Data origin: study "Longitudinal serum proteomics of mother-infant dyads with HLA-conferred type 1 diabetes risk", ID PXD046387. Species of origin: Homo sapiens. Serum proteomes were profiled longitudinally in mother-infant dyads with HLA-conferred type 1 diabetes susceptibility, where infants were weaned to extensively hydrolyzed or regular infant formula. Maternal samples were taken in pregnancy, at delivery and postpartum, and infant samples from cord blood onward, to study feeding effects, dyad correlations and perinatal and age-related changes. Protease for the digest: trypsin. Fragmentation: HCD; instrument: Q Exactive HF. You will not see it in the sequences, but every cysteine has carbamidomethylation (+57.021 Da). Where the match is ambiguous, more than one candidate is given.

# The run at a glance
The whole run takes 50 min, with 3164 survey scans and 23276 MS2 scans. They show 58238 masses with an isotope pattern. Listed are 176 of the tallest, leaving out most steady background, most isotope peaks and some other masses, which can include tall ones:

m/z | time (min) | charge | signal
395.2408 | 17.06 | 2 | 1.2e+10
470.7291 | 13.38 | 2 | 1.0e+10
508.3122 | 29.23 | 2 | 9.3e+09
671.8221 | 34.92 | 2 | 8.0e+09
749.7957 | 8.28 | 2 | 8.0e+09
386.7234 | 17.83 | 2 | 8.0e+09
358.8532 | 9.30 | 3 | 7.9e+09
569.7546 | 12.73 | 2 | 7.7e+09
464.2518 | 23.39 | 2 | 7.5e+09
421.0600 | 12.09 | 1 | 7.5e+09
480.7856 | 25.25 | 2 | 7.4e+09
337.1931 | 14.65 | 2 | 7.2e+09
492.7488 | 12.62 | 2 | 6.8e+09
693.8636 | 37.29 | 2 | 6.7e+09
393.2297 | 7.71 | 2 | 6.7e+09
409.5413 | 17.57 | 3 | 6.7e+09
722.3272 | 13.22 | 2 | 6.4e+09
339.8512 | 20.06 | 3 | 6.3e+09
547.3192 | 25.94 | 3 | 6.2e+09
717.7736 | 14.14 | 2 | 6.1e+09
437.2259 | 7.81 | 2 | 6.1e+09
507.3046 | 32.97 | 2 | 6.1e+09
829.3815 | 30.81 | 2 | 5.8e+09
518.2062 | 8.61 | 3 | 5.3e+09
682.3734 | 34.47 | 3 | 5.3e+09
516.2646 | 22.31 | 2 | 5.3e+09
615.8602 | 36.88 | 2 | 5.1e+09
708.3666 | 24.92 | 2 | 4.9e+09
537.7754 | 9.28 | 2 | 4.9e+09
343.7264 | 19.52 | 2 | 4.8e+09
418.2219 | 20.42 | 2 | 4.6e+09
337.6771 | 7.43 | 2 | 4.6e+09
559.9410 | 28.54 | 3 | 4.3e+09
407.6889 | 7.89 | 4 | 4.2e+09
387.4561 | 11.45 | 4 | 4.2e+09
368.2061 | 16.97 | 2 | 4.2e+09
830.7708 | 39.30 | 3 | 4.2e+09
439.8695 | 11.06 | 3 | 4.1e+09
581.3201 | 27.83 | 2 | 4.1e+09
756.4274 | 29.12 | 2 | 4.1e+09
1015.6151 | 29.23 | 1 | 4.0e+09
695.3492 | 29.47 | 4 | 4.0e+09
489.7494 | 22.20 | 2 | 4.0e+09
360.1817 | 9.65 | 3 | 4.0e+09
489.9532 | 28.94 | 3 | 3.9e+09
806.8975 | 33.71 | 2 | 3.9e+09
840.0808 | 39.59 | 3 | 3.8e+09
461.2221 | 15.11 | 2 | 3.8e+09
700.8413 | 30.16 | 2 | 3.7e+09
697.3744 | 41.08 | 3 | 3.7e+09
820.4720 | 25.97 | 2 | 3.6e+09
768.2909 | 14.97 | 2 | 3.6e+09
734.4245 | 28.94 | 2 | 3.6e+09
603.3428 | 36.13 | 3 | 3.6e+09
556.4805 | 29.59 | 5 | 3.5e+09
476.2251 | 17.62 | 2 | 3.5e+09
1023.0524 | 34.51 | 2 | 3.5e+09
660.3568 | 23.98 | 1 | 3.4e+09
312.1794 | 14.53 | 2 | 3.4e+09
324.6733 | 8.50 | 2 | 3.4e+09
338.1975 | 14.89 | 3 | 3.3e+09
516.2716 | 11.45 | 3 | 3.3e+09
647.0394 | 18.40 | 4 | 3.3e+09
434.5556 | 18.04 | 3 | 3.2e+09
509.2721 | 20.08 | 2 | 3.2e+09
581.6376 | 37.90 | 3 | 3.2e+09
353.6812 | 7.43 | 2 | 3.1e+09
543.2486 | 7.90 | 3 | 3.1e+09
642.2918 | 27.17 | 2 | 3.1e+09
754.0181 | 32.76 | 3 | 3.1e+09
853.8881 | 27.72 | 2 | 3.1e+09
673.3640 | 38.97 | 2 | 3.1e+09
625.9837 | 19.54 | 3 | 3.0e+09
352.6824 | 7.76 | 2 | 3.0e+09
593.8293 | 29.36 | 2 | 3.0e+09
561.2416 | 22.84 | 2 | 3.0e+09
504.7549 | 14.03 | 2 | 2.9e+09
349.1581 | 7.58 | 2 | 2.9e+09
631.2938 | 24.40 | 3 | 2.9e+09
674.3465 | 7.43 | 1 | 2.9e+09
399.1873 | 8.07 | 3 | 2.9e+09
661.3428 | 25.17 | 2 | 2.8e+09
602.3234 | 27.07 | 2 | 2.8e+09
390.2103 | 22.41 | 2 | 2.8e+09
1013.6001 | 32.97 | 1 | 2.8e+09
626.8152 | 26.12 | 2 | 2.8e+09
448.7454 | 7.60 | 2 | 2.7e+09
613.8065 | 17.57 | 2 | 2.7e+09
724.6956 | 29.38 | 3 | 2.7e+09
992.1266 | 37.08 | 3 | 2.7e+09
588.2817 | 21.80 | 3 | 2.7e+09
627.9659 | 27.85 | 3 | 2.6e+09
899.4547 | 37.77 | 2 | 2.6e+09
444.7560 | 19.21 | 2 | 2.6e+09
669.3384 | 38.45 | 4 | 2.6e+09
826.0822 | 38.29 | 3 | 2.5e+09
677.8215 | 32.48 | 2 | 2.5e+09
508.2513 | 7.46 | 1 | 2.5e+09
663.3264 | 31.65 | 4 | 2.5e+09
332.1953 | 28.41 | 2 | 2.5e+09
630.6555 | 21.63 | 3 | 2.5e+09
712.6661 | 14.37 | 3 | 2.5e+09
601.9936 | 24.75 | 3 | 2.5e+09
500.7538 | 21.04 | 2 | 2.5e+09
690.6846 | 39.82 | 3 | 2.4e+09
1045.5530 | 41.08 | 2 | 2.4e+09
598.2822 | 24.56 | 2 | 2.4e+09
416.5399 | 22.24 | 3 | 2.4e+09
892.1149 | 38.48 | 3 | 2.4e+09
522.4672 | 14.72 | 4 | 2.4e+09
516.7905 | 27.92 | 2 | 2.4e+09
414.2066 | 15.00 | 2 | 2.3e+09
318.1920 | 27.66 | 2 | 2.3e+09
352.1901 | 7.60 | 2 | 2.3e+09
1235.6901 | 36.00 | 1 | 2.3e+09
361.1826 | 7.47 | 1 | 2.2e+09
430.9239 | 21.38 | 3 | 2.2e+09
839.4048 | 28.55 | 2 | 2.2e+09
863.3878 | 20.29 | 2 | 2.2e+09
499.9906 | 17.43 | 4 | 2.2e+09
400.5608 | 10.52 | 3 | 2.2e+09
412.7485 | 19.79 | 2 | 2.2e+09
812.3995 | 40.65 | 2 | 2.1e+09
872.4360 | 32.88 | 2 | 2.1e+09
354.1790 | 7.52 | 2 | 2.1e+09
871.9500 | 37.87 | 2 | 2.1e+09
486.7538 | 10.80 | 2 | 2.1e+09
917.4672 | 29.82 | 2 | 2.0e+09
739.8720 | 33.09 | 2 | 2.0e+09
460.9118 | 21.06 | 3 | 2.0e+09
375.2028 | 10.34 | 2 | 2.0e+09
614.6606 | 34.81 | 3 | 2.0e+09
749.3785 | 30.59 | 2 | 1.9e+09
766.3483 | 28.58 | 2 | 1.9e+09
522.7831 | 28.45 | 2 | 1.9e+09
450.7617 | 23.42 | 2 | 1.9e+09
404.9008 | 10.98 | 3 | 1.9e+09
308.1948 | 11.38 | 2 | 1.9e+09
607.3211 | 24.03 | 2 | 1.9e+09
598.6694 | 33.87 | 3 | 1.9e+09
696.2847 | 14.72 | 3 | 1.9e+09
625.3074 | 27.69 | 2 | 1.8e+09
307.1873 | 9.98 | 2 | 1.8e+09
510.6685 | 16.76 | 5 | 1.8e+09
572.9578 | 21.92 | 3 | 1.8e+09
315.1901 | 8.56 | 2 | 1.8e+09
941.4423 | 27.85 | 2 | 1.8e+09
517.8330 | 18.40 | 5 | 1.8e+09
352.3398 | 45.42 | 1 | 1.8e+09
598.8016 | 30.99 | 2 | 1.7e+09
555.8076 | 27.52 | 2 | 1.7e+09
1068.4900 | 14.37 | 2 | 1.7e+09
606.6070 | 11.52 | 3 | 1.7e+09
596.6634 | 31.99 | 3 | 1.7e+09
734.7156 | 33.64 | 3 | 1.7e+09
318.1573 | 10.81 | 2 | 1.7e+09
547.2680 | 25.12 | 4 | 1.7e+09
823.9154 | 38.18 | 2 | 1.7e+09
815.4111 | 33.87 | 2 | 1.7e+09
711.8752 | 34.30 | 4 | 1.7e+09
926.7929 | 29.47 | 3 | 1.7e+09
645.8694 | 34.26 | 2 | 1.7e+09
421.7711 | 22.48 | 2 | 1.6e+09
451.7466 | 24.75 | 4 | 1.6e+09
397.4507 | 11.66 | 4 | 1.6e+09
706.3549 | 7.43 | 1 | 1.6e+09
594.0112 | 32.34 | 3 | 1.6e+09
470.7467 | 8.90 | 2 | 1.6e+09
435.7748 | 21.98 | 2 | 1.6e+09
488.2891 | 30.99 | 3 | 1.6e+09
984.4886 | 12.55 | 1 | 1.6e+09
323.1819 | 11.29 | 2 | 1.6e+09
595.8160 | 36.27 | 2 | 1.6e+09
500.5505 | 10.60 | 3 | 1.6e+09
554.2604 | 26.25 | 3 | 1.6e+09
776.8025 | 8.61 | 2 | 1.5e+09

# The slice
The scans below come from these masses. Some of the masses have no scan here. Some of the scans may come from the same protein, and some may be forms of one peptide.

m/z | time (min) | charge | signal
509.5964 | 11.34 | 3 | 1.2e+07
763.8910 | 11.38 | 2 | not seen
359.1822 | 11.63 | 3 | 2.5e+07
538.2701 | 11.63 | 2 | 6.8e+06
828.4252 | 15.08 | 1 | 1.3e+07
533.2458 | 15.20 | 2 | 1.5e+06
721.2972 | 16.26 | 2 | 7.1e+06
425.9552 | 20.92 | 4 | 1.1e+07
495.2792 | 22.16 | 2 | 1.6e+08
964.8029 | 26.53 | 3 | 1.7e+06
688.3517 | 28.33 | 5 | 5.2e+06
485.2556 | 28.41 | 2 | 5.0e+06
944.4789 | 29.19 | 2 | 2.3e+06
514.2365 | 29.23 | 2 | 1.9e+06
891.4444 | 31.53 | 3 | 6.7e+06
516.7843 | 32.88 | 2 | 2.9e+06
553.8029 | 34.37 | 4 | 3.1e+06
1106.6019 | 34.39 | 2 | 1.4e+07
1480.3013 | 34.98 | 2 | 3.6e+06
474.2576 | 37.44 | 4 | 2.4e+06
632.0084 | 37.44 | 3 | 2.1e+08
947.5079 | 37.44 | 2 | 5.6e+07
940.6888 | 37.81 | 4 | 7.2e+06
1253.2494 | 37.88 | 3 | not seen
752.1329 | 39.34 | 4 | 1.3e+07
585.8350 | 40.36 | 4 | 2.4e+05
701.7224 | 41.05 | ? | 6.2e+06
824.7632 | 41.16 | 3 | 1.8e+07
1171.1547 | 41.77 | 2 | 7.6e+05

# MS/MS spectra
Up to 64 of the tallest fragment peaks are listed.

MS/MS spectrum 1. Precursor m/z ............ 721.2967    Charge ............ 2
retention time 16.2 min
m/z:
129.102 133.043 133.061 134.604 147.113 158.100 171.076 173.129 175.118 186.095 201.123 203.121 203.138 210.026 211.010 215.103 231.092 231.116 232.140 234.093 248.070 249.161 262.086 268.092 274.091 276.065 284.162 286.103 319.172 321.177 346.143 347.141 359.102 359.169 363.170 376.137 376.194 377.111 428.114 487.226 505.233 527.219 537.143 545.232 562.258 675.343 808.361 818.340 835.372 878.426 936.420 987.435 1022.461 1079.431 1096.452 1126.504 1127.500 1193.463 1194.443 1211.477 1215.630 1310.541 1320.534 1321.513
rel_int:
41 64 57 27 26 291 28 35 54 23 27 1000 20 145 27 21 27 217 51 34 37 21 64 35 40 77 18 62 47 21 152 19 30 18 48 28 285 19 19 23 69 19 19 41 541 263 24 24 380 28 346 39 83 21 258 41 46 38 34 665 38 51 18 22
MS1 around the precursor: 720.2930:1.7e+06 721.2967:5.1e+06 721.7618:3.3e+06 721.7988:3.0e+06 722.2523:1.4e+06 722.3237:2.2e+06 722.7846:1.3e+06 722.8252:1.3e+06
Matched peaks: none made
Likeliest peptide: unidentified

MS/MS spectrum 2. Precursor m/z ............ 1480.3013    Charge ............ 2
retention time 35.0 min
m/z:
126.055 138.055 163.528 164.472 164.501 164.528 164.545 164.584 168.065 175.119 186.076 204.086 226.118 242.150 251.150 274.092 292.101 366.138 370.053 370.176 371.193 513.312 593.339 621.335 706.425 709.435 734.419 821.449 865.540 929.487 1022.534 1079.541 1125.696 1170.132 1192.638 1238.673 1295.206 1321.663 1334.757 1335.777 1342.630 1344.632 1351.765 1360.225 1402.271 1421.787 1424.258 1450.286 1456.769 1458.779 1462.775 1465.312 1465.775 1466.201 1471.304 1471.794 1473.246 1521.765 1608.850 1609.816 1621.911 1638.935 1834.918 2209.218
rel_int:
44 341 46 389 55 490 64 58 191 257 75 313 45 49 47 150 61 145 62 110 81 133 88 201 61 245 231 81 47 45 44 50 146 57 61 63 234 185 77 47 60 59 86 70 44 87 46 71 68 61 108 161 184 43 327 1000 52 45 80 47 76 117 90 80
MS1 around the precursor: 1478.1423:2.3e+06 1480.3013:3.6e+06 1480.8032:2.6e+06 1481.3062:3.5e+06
Matched peaks: 175.119 is y1 +R, 513.312 is y4 +PQL, 709.435 is y6 +PV, 865.540 is y7 +R, 1125.696 is y9 +FL, 1351.765 is y11 +PE, 1638.935 is y14 +SLS, 1170.132 is y21^2, 1238.673 is y22^2 +H, 1295.206 is y23^2 +L, 242.150 is b2 +LQ, 371.193 is b3 +E, 621.335 is b5 +LH, 734.419 is b6 +L, 821.449 is b7 +S, 1022.534 is b9 +SN, 1079.541 is b10 +G, 1192.638 is b11 +L, 1321.663 is b12 +E, 1521.765 is b14 +SL, 1608.850 is b15 +S, 1834.918 is b17 +PE, 1334.757 is y11-NH3, 1421.787 is y12-NH3, 1621.911 is y14-NH3, 593.339 is a5, 706.425 is a6, 1471.304 is precursor-H2O^2, 1471.794 is precursor-NH3^2, 226.118 is internal PQ, 251.150 is internal LH
Likeliest peptide: LQELHLSSNGLESLSPEFLRPVPQLR
Chance of being right: 0.99
Protein: Leucine-rich alpha-2-glycoprotein (LRG1, P02750)

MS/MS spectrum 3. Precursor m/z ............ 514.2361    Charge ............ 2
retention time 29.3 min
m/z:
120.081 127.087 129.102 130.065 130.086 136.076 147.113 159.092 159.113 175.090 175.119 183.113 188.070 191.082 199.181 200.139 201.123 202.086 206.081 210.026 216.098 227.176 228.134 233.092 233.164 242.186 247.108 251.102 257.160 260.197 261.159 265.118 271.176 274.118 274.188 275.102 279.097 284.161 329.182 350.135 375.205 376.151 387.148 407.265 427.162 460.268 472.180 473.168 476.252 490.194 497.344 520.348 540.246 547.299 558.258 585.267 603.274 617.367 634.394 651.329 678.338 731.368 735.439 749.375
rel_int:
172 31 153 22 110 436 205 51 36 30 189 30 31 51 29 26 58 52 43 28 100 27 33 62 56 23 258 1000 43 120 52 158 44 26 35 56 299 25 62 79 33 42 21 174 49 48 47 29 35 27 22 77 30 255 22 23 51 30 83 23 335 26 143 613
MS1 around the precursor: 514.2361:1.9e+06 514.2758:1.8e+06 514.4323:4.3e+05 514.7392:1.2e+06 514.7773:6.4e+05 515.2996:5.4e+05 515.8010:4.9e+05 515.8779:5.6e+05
Matched peaks: 175.119 is y1 +R, 274.188 is y2 +V, 460.268 is y3 +W, 547.299 is y4 +S, 678.338 is y5 +M, 749.375 is y6 +A, 279.097 is b2 +DY, 350.135 is b3 +A, 257.160 is y2-NH3, 731.368 is y6-H2O, 251.102 is a2, 274.118 is internal SW, 136.076 is Imm-Y, 159.092 is Imm-W
Likeliest peptide: DYAMSWVR
Chance of being right: 0.99
Protein: Immunoglobulin heavy variable 3-49 (IGHV3-49, A0A0A0MS15)

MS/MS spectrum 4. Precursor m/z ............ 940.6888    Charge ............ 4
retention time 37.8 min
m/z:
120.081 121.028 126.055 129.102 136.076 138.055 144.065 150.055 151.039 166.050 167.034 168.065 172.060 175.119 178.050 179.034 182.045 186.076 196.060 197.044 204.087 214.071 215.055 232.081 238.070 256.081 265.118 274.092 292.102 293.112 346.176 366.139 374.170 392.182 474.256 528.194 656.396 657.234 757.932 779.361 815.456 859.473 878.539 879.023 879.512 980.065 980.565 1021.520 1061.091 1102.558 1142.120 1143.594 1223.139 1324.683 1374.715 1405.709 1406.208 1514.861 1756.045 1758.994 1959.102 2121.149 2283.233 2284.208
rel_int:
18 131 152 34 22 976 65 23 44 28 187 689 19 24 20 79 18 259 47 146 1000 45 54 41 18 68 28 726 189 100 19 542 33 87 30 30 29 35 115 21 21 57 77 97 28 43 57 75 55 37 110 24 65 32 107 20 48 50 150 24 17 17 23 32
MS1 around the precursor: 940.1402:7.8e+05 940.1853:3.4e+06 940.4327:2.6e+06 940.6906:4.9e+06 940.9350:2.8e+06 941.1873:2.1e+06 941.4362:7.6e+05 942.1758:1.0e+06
Matched peaks: none made
Likeliest peptide: no confident match

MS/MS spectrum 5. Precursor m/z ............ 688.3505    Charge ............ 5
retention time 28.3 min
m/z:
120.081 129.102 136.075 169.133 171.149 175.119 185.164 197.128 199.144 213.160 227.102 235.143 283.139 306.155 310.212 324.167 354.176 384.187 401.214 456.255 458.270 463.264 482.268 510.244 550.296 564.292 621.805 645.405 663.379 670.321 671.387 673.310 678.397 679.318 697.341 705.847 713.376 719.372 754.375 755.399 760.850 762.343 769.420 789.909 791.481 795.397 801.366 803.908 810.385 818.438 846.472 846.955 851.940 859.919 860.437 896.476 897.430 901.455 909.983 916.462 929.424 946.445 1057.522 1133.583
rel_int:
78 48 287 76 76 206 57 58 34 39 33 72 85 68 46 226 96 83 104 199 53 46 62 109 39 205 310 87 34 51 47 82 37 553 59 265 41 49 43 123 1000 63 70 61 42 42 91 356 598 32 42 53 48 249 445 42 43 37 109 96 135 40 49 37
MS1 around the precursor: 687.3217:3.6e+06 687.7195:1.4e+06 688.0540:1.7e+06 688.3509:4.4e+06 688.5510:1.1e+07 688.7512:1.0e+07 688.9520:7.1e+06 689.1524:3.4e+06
Matched peaks: none made
Likeliest peptide: no confident match

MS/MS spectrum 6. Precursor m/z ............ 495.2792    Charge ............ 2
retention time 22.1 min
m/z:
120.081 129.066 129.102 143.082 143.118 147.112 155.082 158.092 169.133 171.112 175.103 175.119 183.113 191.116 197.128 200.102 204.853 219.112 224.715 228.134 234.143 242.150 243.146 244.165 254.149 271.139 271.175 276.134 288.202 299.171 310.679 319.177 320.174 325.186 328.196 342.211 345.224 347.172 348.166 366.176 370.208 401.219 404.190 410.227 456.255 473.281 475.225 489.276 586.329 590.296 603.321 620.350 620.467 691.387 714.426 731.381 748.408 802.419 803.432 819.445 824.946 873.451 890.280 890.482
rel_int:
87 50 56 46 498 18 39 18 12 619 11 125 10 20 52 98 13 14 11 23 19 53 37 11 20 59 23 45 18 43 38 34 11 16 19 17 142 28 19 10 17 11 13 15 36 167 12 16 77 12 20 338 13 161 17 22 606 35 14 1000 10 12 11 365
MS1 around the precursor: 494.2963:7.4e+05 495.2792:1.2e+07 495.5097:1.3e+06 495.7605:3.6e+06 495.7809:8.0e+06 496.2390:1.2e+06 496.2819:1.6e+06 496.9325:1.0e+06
Matched peaks: 175.119 is y1 +R, 288.202 is y2 +L, 345.224 is y3 +G, 473.281 is y4 +Q, 620.350 is y5 +F, 310.679 is y5^2, 691.387 is y6 +A, 748.408 is y7 +G, 819.445 is y8 +A, 410.227 is y8^2, 890.482 is y9 +A, 171.112 is b2 +VA, 242.150 is b3 +A, 299.171 is b4 +G, 370.208 is b5 +A, 158.092 is y1-NH3, 271.175 is y2-NH3, 328.196 is y3-NH3, 456.255 is y4-NH3, 603.321 is y5-NH3, 731.381 is y7-NH3, 802.419 is y8-NH3, 873.451 is y9-NH3, 143.118 is a2, 342.211 is a5, 129.066 is internal AG, 143.082 is internal AA, 191.116 is internal AF-CO, 200.102 is internal AAG, 219.112 is internal AF, 271.139 is internal AAGA, 276.134 is internal FQ, 347.172 is internal AFQ, 404.190 is internal GAFQ, 120.081 is Imm-F
Likeliest peptide: VAAGAFQGLR
Chance of being right: 0.99
Protein: Leucine-rich alpha-2-glycoprotein (LRG1, P02750)

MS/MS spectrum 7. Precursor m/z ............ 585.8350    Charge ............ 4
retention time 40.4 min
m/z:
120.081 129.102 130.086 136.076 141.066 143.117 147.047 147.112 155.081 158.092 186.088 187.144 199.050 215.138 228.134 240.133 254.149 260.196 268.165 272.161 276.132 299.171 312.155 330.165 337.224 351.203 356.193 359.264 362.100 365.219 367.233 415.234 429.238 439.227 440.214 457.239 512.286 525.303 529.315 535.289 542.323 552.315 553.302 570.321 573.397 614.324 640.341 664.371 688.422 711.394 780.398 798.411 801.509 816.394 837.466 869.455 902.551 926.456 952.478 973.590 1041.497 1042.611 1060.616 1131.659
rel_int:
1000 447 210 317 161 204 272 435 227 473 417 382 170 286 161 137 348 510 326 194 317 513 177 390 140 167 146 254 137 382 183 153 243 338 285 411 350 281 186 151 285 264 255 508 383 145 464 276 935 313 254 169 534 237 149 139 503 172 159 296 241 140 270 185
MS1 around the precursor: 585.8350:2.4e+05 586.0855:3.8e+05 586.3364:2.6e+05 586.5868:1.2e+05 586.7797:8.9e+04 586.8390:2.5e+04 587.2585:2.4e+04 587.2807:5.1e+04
Matched peaks: 147.112 is y1 +K, 260.196 is y2 +L, 359.264 is y3 +V, 573.397 is y5 +TL, 688.422 is y6 +D, 801.509 is y7 +L, 902.551 is y8 +T, 973.590 is y9 +A, 1060.616 is y10 +S, 1131.659 is y11 +A, 837.466 is y16^2, 186.088 is b2 +NA, 299.171 is b3 +L, 457.239 is b5 +TG, 570.321 is b6 +L, 129.102 is y1-H2O, 130.086 is y1-NH3, 1042.611 is y10-H2O, 439.227 is b5-H2O, 440.214 is b5-NH3, 552.315 is b6-H2O, 553.302 is b6-NH3, 158.092 is a2, 155.081 is internal PG, 187.144 is internal LT-CO, 215.138 is internal LT, 254.149 is internal LTG-H2O, 268.165 is internal GLP, 272.161 is internal LTG, 276.132 is internal FQ, 312.155 is internal TLD-H2O, 330.165 is internal TLD, 365.219 is internal GLPP, 415.234 is internal PGLF, 512.286 is internal PPGLF, 614.324 is internal PGLFQA, 640.341 is internal PPGLFQ, 120.081 is Imm-F
Likeliest peptide: NALTGLPPGLFQASATLDTLVLK
Chance of being right: 0.99
Protein: Leucine-rich alpha-2-glycoprotein (LRG1, P02750)

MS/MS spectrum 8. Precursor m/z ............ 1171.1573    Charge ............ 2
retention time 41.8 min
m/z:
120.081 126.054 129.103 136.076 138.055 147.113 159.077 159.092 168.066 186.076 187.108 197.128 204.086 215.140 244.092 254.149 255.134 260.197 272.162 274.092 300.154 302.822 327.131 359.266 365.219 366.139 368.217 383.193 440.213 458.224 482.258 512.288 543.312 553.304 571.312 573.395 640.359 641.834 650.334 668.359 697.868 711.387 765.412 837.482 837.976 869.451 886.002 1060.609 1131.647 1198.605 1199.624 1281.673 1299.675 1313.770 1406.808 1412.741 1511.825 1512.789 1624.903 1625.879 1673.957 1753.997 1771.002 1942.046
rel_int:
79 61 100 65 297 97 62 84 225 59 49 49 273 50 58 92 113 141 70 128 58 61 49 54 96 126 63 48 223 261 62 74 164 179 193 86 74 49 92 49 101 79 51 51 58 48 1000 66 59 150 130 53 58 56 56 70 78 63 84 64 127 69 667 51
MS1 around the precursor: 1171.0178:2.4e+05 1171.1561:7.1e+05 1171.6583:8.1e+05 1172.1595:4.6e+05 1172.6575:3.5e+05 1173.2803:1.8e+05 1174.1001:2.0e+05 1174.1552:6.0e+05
Relative to scan 7, the neutral mass is about 0.99 Da heavier. Shared peaks include scan 7's y1, y2, y3, y5, y10, y11 and y16^2. Shifted by that mass: that scan's b3 to 300.154, b5 to 458.224, b6 to 571.312.
Matched peaks: 147.113 is y1 +K, 260.197 is y2 +L, 359.266 is y3 +V, 573.395 is y5 +TL, 1060.609 is y10, 1131.647 is y11 +A, 1406.808 is y13 +FQ, 1673.957 is y16 +PGL, 837.482 is y16^2, 1771.002 is y17 +P, 886.002 is y17^2, 300.154 is b3 +N[Deamidated]AL, 458.224 is b5 +TG, 571.312 is b6 +L, 668.359 is b7 +P, 765.412 is b8 +P, 1281.673 is b13, 129.103 is y1-H2O, 1753.997 is y17-NH3, 383.193 is b4-H2O, 440.213 is b5-H2O, 553.304 is b6-H2O, 159.077 is a2, 272.162 is a3, 543.312 is a6, 197.128 is internal LT-H2O, 215.140 is internal LT, 365.219 is internal GLPP, 512.288 is internal PPGLF, 120.081 is Imm-F
Likeliest peptide: N[Deamidated]ALTGLPPGLFQASATLDTLVLK
Chance of being right: 0.98
Protein: Leucine-rich alpha-2-glycoprotein (LRG1, P02750)

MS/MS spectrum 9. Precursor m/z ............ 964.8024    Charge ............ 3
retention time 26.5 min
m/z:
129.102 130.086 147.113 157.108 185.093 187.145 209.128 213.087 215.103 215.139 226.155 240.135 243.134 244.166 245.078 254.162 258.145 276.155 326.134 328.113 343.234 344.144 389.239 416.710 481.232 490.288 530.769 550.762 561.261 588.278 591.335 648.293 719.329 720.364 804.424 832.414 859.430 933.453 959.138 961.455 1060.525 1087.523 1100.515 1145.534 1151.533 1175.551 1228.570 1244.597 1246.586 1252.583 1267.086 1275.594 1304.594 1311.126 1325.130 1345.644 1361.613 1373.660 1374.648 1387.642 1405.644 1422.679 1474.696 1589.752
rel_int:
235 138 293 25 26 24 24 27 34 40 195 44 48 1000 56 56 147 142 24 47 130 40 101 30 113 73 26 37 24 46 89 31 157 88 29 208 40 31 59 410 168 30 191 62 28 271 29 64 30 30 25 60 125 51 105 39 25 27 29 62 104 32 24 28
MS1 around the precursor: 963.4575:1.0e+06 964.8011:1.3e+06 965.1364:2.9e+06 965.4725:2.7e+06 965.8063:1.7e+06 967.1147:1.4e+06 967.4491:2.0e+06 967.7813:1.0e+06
Matched peaks: 147.113 is y1 +K, 276.155 is y2 +E, 389.239 is y3 +L, 490.288 is y4 +T, 1246.586 is y21^2, 1252.583 is b22^2, 1373.660 is b24^2 +LE, 129.102 is y1-H2O, 130.086 is y1-NH3, 258.145 is y2-H2O
Likeliest peptide: TSVLCKWEPPLDDGGS[Formyl]EIINYTLEK
Chance of being right: 0.20
Other candidates: TSVLCK[Formyl]WEPPLDDGGSEIINYTLEK - 0.10; [Formyl]-TSVLCKWEPPLDDGGSEIINYTLEK - 0.05
Protein: Titin (TTN, Q8WZ42), if the peptide is right

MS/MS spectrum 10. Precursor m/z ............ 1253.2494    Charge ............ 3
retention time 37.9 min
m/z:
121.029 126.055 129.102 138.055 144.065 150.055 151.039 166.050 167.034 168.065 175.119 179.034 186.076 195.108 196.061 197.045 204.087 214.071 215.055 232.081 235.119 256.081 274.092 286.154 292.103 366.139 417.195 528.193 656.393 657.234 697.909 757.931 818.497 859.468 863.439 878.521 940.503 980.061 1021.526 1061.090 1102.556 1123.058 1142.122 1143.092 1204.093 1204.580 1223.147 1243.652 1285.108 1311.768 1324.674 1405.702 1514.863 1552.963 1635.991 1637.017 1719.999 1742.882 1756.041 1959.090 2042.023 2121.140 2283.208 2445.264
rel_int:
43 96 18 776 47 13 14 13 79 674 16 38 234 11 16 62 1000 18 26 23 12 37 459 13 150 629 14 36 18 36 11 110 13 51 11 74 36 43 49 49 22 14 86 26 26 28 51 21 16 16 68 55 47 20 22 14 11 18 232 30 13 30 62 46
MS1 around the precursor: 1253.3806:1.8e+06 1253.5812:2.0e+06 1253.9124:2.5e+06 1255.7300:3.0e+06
Matched peaks: none made
Likeliest peptide: not identified

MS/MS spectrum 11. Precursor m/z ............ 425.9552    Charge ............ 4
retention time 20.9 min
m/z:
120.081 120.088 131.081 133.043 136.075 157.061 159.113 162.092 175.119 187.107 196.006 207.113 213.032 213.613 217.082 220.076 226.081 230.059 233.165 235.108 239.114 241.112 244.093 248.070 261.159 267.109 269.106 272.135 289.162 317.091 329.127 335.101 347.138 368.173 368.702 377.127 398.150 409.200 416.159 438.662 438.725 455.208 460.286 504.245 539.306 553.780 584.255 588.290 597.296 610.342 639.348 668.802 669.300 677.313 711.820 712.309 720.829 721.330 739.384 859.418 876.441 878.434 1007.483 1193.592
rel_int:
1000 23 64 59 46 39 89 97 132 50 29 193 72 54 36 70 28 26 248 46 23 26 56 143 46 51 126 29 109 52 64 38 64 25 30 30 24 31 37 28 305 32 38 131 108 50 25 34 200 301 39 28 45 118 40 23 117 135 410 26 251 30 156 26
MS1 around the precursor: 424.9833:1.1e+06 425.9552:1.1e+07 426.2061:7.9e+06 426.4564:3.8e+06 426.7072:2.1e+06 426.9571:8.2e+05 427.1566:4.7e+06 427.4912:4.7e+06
Matched peaks: 175.119 is y1 +R, 289.162 is y2 +N, 213.613 is y3^2 +H, 539.306 is y4 +L, 610.342 is y5 +A, 739.384 is y6 +E, 876.441 is y7 +H, 438.725 is y7^2, 1007.483 is y8 +M, 504.245 is y8^2, 553.780 is y9^2 +V, 1193.592 is y10 +S, 597.296 is y10^2, 677.313 is y11^2 +C, 720.829 is y12^2 +S, 261.159 is b2 +IF, 272.135 is y2-NH3, 859.418 is y7-NH3, 588.290 is y10-H2O^2, 668.802 is y11-NH3^2, 711.820 is y12-H2O^2, 712.309 is y12-NH3^2, 233.165 is a2, 159.113 is internal SV-CO, 187.107 is internal SV, 207.113 is internal FS-CO, 220.076 is internal SC-CO, 230.059 is internal SC-H2O, 235.108 is internal FS, 239.114 is internal HE-CO, 241.112 is internal MH-CO, 248.070 is internal SC, 267.109 is internal HE, 269.106 is internal MH, 317.091 is internal SCS-H2O, 329.127 is internal CSV-H2O, 335.101 is internal SCS, 347.138 is internal CSV, 368.173 is internal VMH, 398.150 is internal MHE, 455.208 is internal SVMH, 120.081 is Imm-F, 133.043 is Imm-C(cam), 669.300 is y11-NH3^2 iso1, 721.330 is y12^2 iso1
Likeliest peptide: IFSCSVMHEALHNR
Chance of being right: 0.99
Protein: Immunoglobulin heavy constant gamma 3 (IGHG3, P01860)

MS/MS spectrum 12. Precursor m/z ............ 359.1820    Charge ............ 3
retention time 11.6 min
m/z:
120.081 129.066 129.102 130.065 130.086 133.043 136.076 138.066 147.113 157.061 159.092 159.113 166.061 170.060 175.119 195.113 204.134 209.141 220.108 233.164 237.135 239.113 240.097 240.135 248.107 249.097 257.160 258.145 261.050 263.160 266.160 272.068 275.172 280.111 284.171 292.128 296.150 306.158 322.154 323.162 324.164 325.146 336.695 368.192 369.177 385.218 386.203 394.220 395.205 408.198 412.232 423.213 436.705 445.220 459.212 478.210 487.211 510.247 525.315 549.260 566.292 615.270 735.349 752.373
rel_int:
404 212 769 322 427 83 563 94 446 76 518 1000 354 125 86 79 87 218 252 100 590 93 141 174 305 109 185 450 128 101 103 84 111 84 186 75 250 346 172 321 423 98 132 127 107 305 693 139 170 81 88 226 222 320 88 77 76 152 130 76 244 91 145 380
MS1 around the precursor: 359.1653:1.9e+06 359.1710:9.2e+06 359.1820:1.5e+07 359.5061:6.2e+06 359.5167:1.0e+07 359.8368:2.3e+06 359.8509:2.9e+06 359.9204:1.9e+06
Matched peaks: 147.113 is y1 +K, 275.172 is y2 +Q, 566.292 is y4 +YQ, 752.373 is y5 +W, 445.220 is y6^2 +H, 324.164 is b3 +SVH, 510.247 is b4 +W, 129.102 is y1-H2O, 130.086 is y1-NH3, 257.160 is y2-H2O, 258.145 is y2-NH3, 385.218 is y3-H2O, 386.203 is y3-NH3, 735.349 is y5-NH3, 436.705 is y6-NH3^2, 306.158 is b3-H2O, 159.113 is a2, 209.141 is internal VH-CO, 237.135 is internal VH, 292.128 is internal YQ, 423.213 is internal VHW, 478.210 is internal WYQ, 487.211 is internal HWY, 615.270 is internal HWYQ, 136.076 is Imm-Y, 159.092 is Imm-W
Likeliest peptide: SVHWYQQK
Chance of being right: 0.99
Protein: Immunoglobulin lambda variable 3-21 (IGLV3-21, P80748)

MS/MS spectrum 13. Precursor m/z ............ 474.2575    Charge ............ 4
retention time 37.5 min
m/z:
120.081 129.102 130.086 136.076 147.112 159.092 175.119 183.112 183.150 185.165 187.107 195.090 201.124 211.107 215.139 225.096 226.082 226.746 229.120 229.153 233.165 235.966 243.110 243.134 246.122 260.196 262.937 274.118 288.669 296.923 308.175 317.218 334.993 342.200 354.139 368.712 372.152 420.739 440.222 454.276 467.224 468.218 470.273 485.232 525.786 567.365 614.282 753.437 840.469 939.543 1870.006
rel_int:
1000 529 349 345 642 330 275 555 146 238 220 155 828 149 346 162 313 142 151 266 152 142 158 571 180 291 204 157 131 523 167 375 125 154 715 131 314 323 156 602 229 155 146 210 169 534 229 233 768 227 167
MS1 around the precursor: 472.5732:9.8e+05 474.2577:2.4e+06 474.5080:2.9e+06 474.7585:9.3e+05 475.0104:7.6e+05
Matched peaks: 147.112 is y1 +K, 260.196 is y2 +L, 317.218 is y3 +G, 454.276 is y4 +H, 567.365 is y5 +L, 753.437 is y6 +W, 840.469 is y7 +S, 420.739 is y7^2, 939.543 is y8 +V, 470.273 is y8^2, 372.152 is b3 +ENQ, 485.232 is b4 +L, 614.282 is b5 +E, 129.102 is y1-H2O, 130.086 is y1-NH3, 368.712 is y6-NH3^2, 525.786 is y9-H2O^2, 226.082 is b2-H2O, 354.139 is b3-H2O, 467.224 is b4-H2O, 187.107 is internal VS, 215.139 is internal LE-CO, 243.110 is internal NQ, 243.134 is internal LE, 246.122 is internal SW-CO, 274.118 is internal SW, 342.200 is internal LEV, 159.092 is Imm-W
Likeliest peptide: ENQLEVLEVSWLHGLK
Chance of being right: 0.99
Protein: Leucine-rich alpha-2-glycoprotein (LRG1, P02750)

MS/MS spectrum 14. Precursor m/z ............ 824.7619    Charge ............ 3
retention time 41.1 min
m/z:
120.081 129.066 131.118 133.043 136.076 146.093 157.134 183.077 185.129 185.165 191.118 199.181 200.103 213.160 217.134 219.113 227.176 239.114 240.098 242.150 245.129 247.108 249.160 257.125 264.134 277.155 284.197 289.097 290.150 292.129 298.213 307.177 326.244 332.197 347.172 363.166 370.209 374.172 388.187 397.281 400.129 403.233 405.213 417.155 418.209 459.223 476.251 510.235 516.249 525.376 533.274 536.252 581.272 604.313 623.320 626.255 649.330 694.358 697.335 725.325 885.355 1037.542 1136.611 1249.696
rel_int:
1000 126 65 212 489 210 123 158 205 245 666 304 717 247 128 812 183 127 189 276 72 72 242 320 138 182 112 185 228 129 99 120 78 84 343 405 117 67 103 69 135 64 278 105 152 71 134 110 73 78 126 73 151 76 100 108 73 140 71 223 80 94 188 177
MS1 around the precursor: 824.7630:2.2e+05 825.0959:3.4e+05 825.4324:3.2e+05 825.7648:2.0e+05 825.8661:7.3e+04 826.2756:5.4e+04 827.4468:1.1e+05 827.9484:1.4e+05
Matched peaks: 200.103 is y3^2 +HDK, 264.134 is y4^2 +Q, 581.272 is b5, 1037.542 is b9, 510.235 is y4-NH3, 623.320 is y5-NH3, 120.081 is Imm-F
Likeliest peptide: QHDVTQSKLFSLKTSMIQHDK at M+1
Chance of being right: 0.35
Protein: Uncharacterized protein C18orf63 (C18orf63, Q68DL7), if the peptide is right

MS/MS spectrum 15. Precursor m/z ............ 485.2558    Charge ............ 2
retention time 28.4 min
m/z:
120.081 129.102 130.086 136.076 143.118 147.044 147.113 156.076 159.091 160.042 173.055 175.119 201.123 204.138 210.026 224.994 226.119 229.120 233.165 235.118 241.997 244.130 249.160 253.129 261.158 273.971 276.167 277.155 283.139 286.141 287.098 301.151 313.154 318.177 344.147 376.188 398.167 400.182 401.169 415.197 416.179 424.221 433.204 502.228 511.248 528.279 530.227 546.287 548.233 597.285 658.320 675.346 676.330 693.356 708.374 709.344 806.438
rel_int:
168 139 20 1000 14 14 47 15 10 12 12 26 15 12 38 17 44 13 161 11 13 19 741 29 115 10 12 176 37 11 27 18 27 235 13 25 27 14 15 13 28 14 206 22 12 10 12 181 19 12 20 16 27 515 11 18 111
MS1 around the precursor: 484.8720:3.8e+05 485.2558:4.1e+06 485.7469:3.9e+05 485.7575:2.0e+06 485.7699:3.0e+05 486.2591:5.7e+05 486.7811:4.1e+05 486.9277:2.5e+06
Matched peaks: 147.113 is y1 +K, 261.158 is y2 +N, 318.177 is y3 +G, 433.204 is y4 +N[Deamidated], 546.287 is y5 +L, 693.356 is y6 +F, 806.438 is y7 +L, 277.155 is b2 +YL, 424.221 is b3 +F, 129.102 is y1-H2O, 130.086 is y1-NH3, 244.130 is y2-NH3, 301.151 is y3-NH3, 416.179 is y4-NH3, 676.330 is y6-NH3, 249.160 is a2, 173.055 is internal N[Deamidated]G, 201.123 is internal LN[Deamidated]-CO, 229.120 is internal LN[Deamidated], 286.141 is internal LN[Deamidated]G, 287.098 is internal N[Deamidated]GN, 376.188 is internal FLN[Deamidated], 400.182 is internal LN[Deamidated]GN, 120.081 is Imm-F, 136.076 is Imm-Y
Likeliest peptide: YLFLN[Deamidated]GNK
Chance of being right: 0.99
Protein: Leucine-rich alpha-2-glycoprotein (LRG1, P02750)

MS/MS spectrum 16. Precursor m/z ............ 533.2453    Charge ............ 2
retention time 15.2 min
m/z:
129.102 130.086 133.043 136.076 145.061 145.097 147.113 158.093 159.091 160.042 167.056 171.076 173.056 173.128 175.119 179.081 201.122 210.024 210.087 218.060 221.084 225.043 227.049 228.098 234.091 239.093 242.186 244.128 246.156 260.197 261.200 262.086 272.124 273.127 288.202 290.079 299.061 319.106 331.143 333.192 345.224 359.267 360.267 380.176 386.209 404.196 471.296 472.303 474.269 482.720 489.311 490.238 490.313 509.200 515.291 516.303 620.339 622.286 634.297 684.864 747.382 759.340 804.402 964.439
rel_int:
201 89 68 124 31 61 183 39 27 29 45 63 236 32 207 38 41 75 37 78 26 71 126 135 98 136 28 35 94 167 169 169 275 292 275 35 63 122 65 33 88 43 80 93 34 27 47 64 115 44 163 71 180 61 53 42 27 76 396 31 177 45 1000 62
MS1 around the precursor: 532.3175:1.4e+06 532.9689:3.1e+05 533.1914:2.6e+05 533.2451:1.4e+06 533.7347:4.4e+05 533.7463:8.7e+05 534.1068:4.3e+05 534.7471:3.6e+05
Matched peaks: 175.119 is y1 +R, 246.156 is y2 +A, 345.224 is y3 +V, 474.269 is y4 +E, 634.297 is y5 +C, 747.382 is y6 +L, 804.402 is y7 +G, 964.439 is y8 +C, 482.720 is y8^2, 262.086 is b2 +TC, 319.106 is b3 +G, 158.093 is y1-NH3, 234.091 is a2, 331.143 is internal CGL, 133.043 is Imm-C(cam)
Likeliest peptide: TCGLCEVAR
Chance of being right: 0.99
Protein: von Willebrand factor (VWF, P04275)

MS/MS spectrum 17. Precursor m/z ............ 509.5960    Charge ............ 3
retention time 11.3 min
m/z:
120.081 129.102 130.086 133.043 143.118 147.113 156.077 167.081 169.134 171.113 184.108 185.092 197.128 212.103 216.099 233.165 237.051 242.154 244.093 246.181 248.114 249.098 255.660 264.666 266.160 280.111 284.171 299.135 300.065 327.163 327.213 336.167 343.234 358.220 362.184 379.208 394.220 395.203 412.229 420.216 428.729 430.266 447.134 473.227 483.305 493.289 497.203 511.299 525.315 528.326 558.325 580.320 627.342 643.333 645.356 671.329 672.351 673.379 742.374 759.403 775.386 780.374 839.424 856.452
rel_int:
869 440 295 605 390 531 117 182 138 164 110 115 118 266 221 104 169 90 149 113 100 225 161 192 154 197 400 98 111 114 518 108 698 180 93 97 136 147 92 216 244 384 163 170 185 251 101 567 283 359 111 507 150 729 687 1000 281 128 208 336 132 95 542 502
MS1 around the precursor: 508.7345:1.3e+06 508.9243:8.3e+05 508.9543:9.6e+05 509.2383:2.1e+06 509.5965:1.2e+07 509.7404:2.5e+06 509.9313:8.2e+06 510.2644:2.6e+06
Matched peaks: 147.113 is y1 +K, 246.181 is y2 +V, 343.234 is y3 +P, 430.266 is y4 +S, 558.325 is y5 +Q, 645.356 is y6 +S, 759.403 is y7 +N, 856.452 is y8 +P, 428.729 is y8^2, 171.113 is b2 +GL, 327.213 is b3 +R, 511.299 is b5 +PS, 671.329 is b6 +C, 336.167 is b6^2, 129.102 is y1-H2O, 130.086 is y1-NH3, 627.342 is y6-H2O, 742.374 is y7-NH3, 839.424 is y8-NH3, 420.216 is y8-NH3^2, 493.289 is b5-H2O, 327.163 is b6-H2O^2, 143.118 is a2, 483.305 is a5, 643.333 is a6, 167.081 is internal PS-H2O, 169.134 is internal PV-CO, 184.108 is internal PN-CO, 185.092 is internal PS, 197.128 is internal PV, 212.103 is internal PN, 216.099 is internal SQ, 299.135 is internal PNS, 133.043 is Imm-C(cam)
Likeliest peptide: GLRPSCPNSQSPVK
Chance of being right: 0.99
Protein: von Willebrand factor (VWF, P04275)

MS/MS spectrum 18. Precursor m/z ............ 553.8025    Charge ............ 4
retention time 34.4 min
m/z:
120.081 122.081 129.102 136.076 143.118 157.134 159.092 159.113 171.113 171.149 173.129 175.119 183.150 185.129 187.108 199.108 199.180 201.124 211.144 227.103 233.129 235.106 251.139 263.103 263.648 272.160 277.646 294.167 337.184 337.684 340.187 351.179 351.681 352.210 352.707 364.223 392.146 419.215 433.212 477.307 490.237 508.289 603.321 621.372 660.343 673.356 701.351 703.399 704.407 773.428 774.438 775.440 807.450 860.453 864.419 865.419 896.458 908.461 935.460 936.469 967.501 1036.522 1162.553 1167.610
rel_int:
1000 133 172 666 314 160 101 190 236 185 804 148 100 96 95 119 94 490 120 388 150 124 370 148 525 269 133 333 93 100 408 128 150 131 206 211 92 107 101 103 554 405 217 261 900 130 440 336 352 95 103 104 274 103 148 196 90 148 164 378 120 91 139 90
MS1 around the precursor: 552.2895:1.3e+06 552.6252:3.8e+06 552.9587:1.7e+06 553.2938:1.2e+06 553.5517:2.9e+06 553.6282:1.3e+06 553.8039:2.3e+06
Matched peaks: 175.119 is y1 +R, 490.237 is y4 +SNN, 603.321 is y5 +L, 660.343 is y6 +G, 773.428 is y7 +L, 860.453 is y8 +S, 201.124 is b2 +SL, 272.160 is b3 +A, 1167.610 is b12, 173.129 is a2, 120.081 is Imm-F, 774.438 is y7 iso1
Likeliest peptide: SLALGTFAHTPALASLGLSNNR at M+1
Chance of being right: 0.90
Protein: Insulin-like growth factor-binding protein complex acid labile subunit (IGFALS, P35858)

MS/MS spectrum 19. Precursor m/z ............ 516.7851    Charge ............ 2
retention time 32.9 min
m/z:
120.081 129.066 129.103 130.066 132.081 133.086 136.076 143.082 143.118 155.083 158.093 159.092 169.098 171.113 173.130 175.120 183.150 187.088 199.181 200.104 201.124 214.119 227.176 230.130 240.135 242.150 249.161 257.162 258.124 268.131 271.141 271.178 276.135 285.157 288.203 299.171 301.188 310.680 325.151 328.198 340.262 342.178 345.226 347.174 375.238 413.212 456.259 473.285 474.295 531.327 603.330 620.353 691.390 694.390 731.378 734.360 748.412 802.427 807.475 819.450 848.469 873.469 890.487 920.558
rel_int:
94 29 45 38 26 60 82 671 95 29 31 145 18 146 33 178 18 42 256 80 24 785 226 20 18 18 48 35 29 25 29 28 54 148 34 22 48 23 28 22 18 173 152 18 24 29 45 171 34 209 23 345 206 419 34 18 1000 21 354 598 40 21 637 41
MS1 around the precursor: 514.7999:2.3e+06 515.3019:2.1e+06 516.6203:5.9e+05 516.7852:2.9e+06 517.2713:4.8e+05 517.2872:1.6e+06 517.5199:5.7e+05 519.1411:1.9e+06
Compared with scan 6, the neutral mass is about 43.01 Da heavier. Recurring here: that scan's y3, y4, y5, y5^2, y6, y7, y8 and y9. Moved by the same mass: that scan's b2 to 214.119, b3 to 285.157, b4 to 342.178, b5 to 413.212.
Matched peaks: 175.120 is y1 +R, 288.203 is y2 +L, 345.226 is y3 +G, 473.285 is y4 +Q, 620.353 is y5 +F, 310.680 is y5^2, 691.390 is y6 +A, 748.412 is y7 +G, 819.450 is y8 +A, 890.487 is y9 +A, 143.082 is b1 +[Carbamyl]-V, 214.119 is b2 +A, 285.157 is b3 +A, 342.178 is b4 +G, 413.212 is b5 +A, 158.093 is y1-NH3, 271.178 is y2-NH3, 328.198 is y3-NH3, 456.259 is y4-NH3, 603.330 is y5-NH3, 802.427 is y8-NH3, 257.162 is a3, 129.066 is internal AG, 143.118 is internal GL-CO, 171.113 is internal GL, 200.104 is internal AAG, 271.141 is internal AAGA, 276.135 is internal FQ, 299.171 is internal QGL, 347.174 is internal AFQ, 120.081 is Imm-F
Likeliest peptide: [Carbamyl]-VAAGAFQGLR
Chance of being right: 0.85
Protein: Leucine-rich alpha-2-glycoprotein (LRG1, P02750)

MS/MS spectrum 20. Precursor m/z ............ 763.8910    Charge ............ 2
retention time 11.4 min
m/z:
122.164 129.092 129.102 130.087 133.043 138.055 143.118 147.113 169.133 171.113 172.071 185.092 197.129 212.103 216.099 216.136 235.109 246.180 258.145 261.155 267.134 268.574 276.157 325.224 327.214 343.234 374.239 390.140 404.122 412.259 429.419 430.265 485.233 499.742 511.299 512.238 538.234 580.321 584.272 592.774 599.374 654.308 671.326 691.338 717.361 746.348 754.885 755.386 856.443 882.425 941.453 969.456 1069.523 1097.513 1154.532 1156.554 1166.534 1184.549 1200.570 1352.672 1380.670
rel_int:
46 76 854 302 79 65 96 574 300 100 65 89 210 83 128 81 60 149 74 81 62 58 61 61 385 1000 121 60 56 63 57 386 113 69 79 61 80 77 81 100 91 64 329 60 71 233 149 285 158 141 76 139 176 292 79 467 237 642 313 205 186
Same neutral mass as scan 17, in a different charge state and at about the same time. Shared peaks include scan 17's b3, b5, b6, y1, y2, y3, y4 and y8.
Matched peaks: 147.113 is y1 +K, 246.180 is y2 +V, 343.234 is y3 +P, 430.265 is y4 +S, 856.443 is y8, 1200.570 is y11 +PSC, 171.113 is b2 +GL, 327.214 is b3 +R, 511.299 is b5 +PS, 671.326 is b6 +C, 882.425 is b8 +PN, 969.456 is b9 +S, 485.233 is b9^2, 1097.513 is b10 +Q, 1184.549 is b11 +S, 592.774 is b11^2, 1380.670 is b13 +PV, 129.102 is y1-H2O, 130.087 is y1-NH3, 325.224 is y3-H2O, 412.259 is y4-H2O, 499.742 is y9-H2O^2, 654.308 is b6-NH3, 1166.534 is b11-H2O, 584.272 is b11-NH3^2, 143.118 is a2, 1069.523 is a10, 1156.554 is a11, 1352.672 is a13, 754.885 is precursor-H2O^2, 755.386 is precursor-NH3^2, 169.133 is internal PV-CO, 185.092 is internal PS, 197.129 is internal PV, 212.103 is internal PN, 216.099 is internal SQ, 133.043 is Imm-C(cam)
Likeliest peptide: GLRPSCPNSQSPVK
Chance of being right: 0.99
Protein: von Willebrand factor (VWF, P04275)

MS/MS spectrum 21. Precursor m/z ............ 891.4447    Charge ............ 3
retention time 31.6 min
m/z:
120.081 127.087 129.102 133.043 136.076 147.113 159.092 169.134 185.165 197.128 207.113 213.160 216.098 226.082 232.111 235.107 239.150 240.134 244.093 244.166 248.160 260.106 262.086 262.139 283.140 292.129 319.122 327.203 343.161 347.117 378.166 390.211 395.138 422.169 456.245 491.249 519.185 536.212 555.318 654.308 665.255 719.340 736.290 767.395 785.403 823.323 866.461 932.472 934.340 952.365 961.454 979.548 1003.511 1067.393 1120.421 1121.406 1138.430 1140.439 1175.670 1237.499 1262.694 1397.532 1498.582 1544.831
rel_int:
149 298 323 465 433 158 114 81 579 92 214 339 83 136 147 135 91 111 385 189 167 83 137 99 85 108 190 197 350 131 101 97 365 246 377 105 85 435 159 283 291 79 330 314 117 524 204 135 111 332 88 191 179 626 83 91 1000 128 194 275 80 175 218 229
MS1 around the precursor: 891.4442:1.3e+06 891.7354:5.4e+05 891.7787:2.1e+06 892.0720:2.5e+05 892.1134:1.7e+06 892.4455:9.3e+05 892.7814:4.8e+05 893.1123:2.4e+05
Matched peaks: none made
Likeliest peptide: no confident match

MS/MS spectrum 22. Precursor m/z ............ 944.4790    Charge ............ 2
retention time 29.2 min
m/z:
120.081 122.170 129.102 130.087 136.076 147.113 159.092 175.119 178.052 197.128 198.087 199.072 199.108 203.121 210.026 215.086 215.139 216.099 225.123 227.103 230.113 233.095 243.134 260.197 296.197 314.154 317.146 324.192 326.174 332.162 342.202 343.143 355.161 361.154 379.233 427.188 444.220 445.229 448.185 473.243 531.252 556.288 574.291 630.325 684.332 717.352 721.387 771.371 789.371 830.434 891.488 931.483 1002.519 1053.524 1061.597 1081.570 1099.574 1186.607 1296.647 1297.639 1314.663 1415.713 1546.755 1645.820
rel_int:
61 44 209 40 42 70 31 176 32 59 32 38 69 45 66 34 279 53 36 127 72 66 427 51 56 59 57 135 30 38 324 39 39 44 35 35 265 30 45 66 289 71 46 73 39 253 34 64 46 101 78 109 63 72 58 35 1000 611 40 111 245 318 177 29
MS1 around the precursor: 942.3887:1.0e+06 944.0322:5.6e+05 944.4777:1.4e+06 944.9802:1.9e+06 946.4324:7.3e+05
Matched peaks: 175.119 is y1 +R, 1099.574 is y7, 1186.607 is y8 +S, 1314.663 is y9 +Q, 1645.820 is y12 +SLM, 243.134 is b2 +LE, 574.291 is b5 +SLM, 789.371 is b7 +QS, 1296.647 is y9-H2O, 1297.639 is y9-NH3, 225.123 is b2-H2O, 556.288 is b5-H2O, 684.332 is b6-H2O, 771.371 is b7-H2O, 215.139 is a2, 198.087 is internal QS-H2O, 216.099 is internal QS, 314.154 is internal SLM-H2O, 332.162 is internal SLM, 120.081 is Imm-F
Likeliest peptide: LESLMQSLK[Hex]M[Oxidation]NIFR
Chance of being right: 0.40
Protein: Coiled-coil domain-containing protein 150 (CCDC150, Q8NCX0), if the peptide is right

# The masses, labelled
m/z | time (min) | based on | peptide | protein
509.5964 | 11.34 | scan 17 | GLRPSCPNSQSPVK | VWF
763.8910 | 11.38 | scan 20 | GLRPSCPNSQSPVK | VWF
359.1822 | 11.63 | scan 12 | SVHWYQQK | IGLV3-21
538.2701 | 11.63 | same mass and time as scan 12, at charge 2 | SVHWYQQK | IGLV3-21
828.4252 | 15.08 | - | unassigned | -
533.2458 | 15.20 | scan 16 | TCGLCEVAR | VWF
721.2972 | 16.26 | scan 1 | unassigned | -
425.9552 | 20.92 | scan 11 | IFSCSVMHEALHNR | IGHG3
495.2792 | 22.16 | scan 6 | VAAGAFQGLR | LRG1
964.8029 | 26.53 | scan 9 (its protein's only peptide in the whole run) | TSVLCKWEPPLDDGGS[Formyl]EIINYTLEK (only a guess) | TTN, if the peptide is right (rests on one peptide)
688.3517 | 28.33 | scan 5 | unassigned | -
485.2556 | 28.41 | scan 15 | YLFLN[Deamidated]GNK | LRG1
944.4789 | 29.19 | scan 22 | LESLMQSLK[Hex]M[Oxidation]NIFR (only a guess) | CCDC150, if the peptide is right
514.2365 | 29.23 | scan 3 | DYAMSWVR | IGHV3-49
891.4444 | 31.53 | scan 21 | unassigned | -
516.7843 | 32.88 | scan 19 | [Carbamyl]-VAAGAFQGLR | LRG1
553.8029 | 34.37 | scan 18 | SLALGTFAHTPALASLGLSNNR at M+1 | IGFALS
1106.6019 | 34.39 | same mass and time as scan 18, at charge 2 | SLALGTFAHTPALASLGLSNNR at M+1 | IGFALS
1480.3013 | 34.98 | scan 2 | LQELHLSSNGLESLSPEFLRPVPQLR | LRG1
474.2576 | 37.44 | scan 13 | ENQLEVLEVSWLHGLK | LRG1
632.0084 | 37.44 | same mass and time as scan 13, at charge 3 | ENQLEVLEVSWLHGLK | LRG1
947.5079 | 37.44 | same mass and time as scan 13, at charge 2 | ENQLEVLEVSWLHGLK | LRG1
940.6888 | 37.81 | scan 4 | unassigned | -
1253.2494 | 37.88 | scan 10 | unassigned | -
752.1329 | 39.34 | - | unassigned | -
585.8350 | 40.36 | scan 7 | NALTGLPPGLFQASATLDTLVLK | LRG1
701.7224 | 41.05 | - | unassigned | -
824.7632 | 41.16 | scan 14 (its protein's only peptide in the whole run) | QHDVTQSKLFSLKTSMIQHDK at M+1 (only a guess) | C18orf63, if the peptide is right (rests on one peptide)
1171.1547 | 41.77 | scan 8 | N[Deamidated]ALTGLPPGLFQASATLDTLVLK | LRG1

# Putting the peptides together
- Scans 2, 6, 7, 8, 13, 15 and 19: 5 peptides of Leucine-rich alpha-2-glycoprotein (LRG1, P02750). These scans cover residues 94-119, 126-164, 240-247 and 251-260 of its 347 residues.
- Scans 16, 17 and 20: 2 peptides of von Willebrand factor (VWF, P04275). These scans cover residues 1922-1935 and 2303-2311 of its 2813 residues.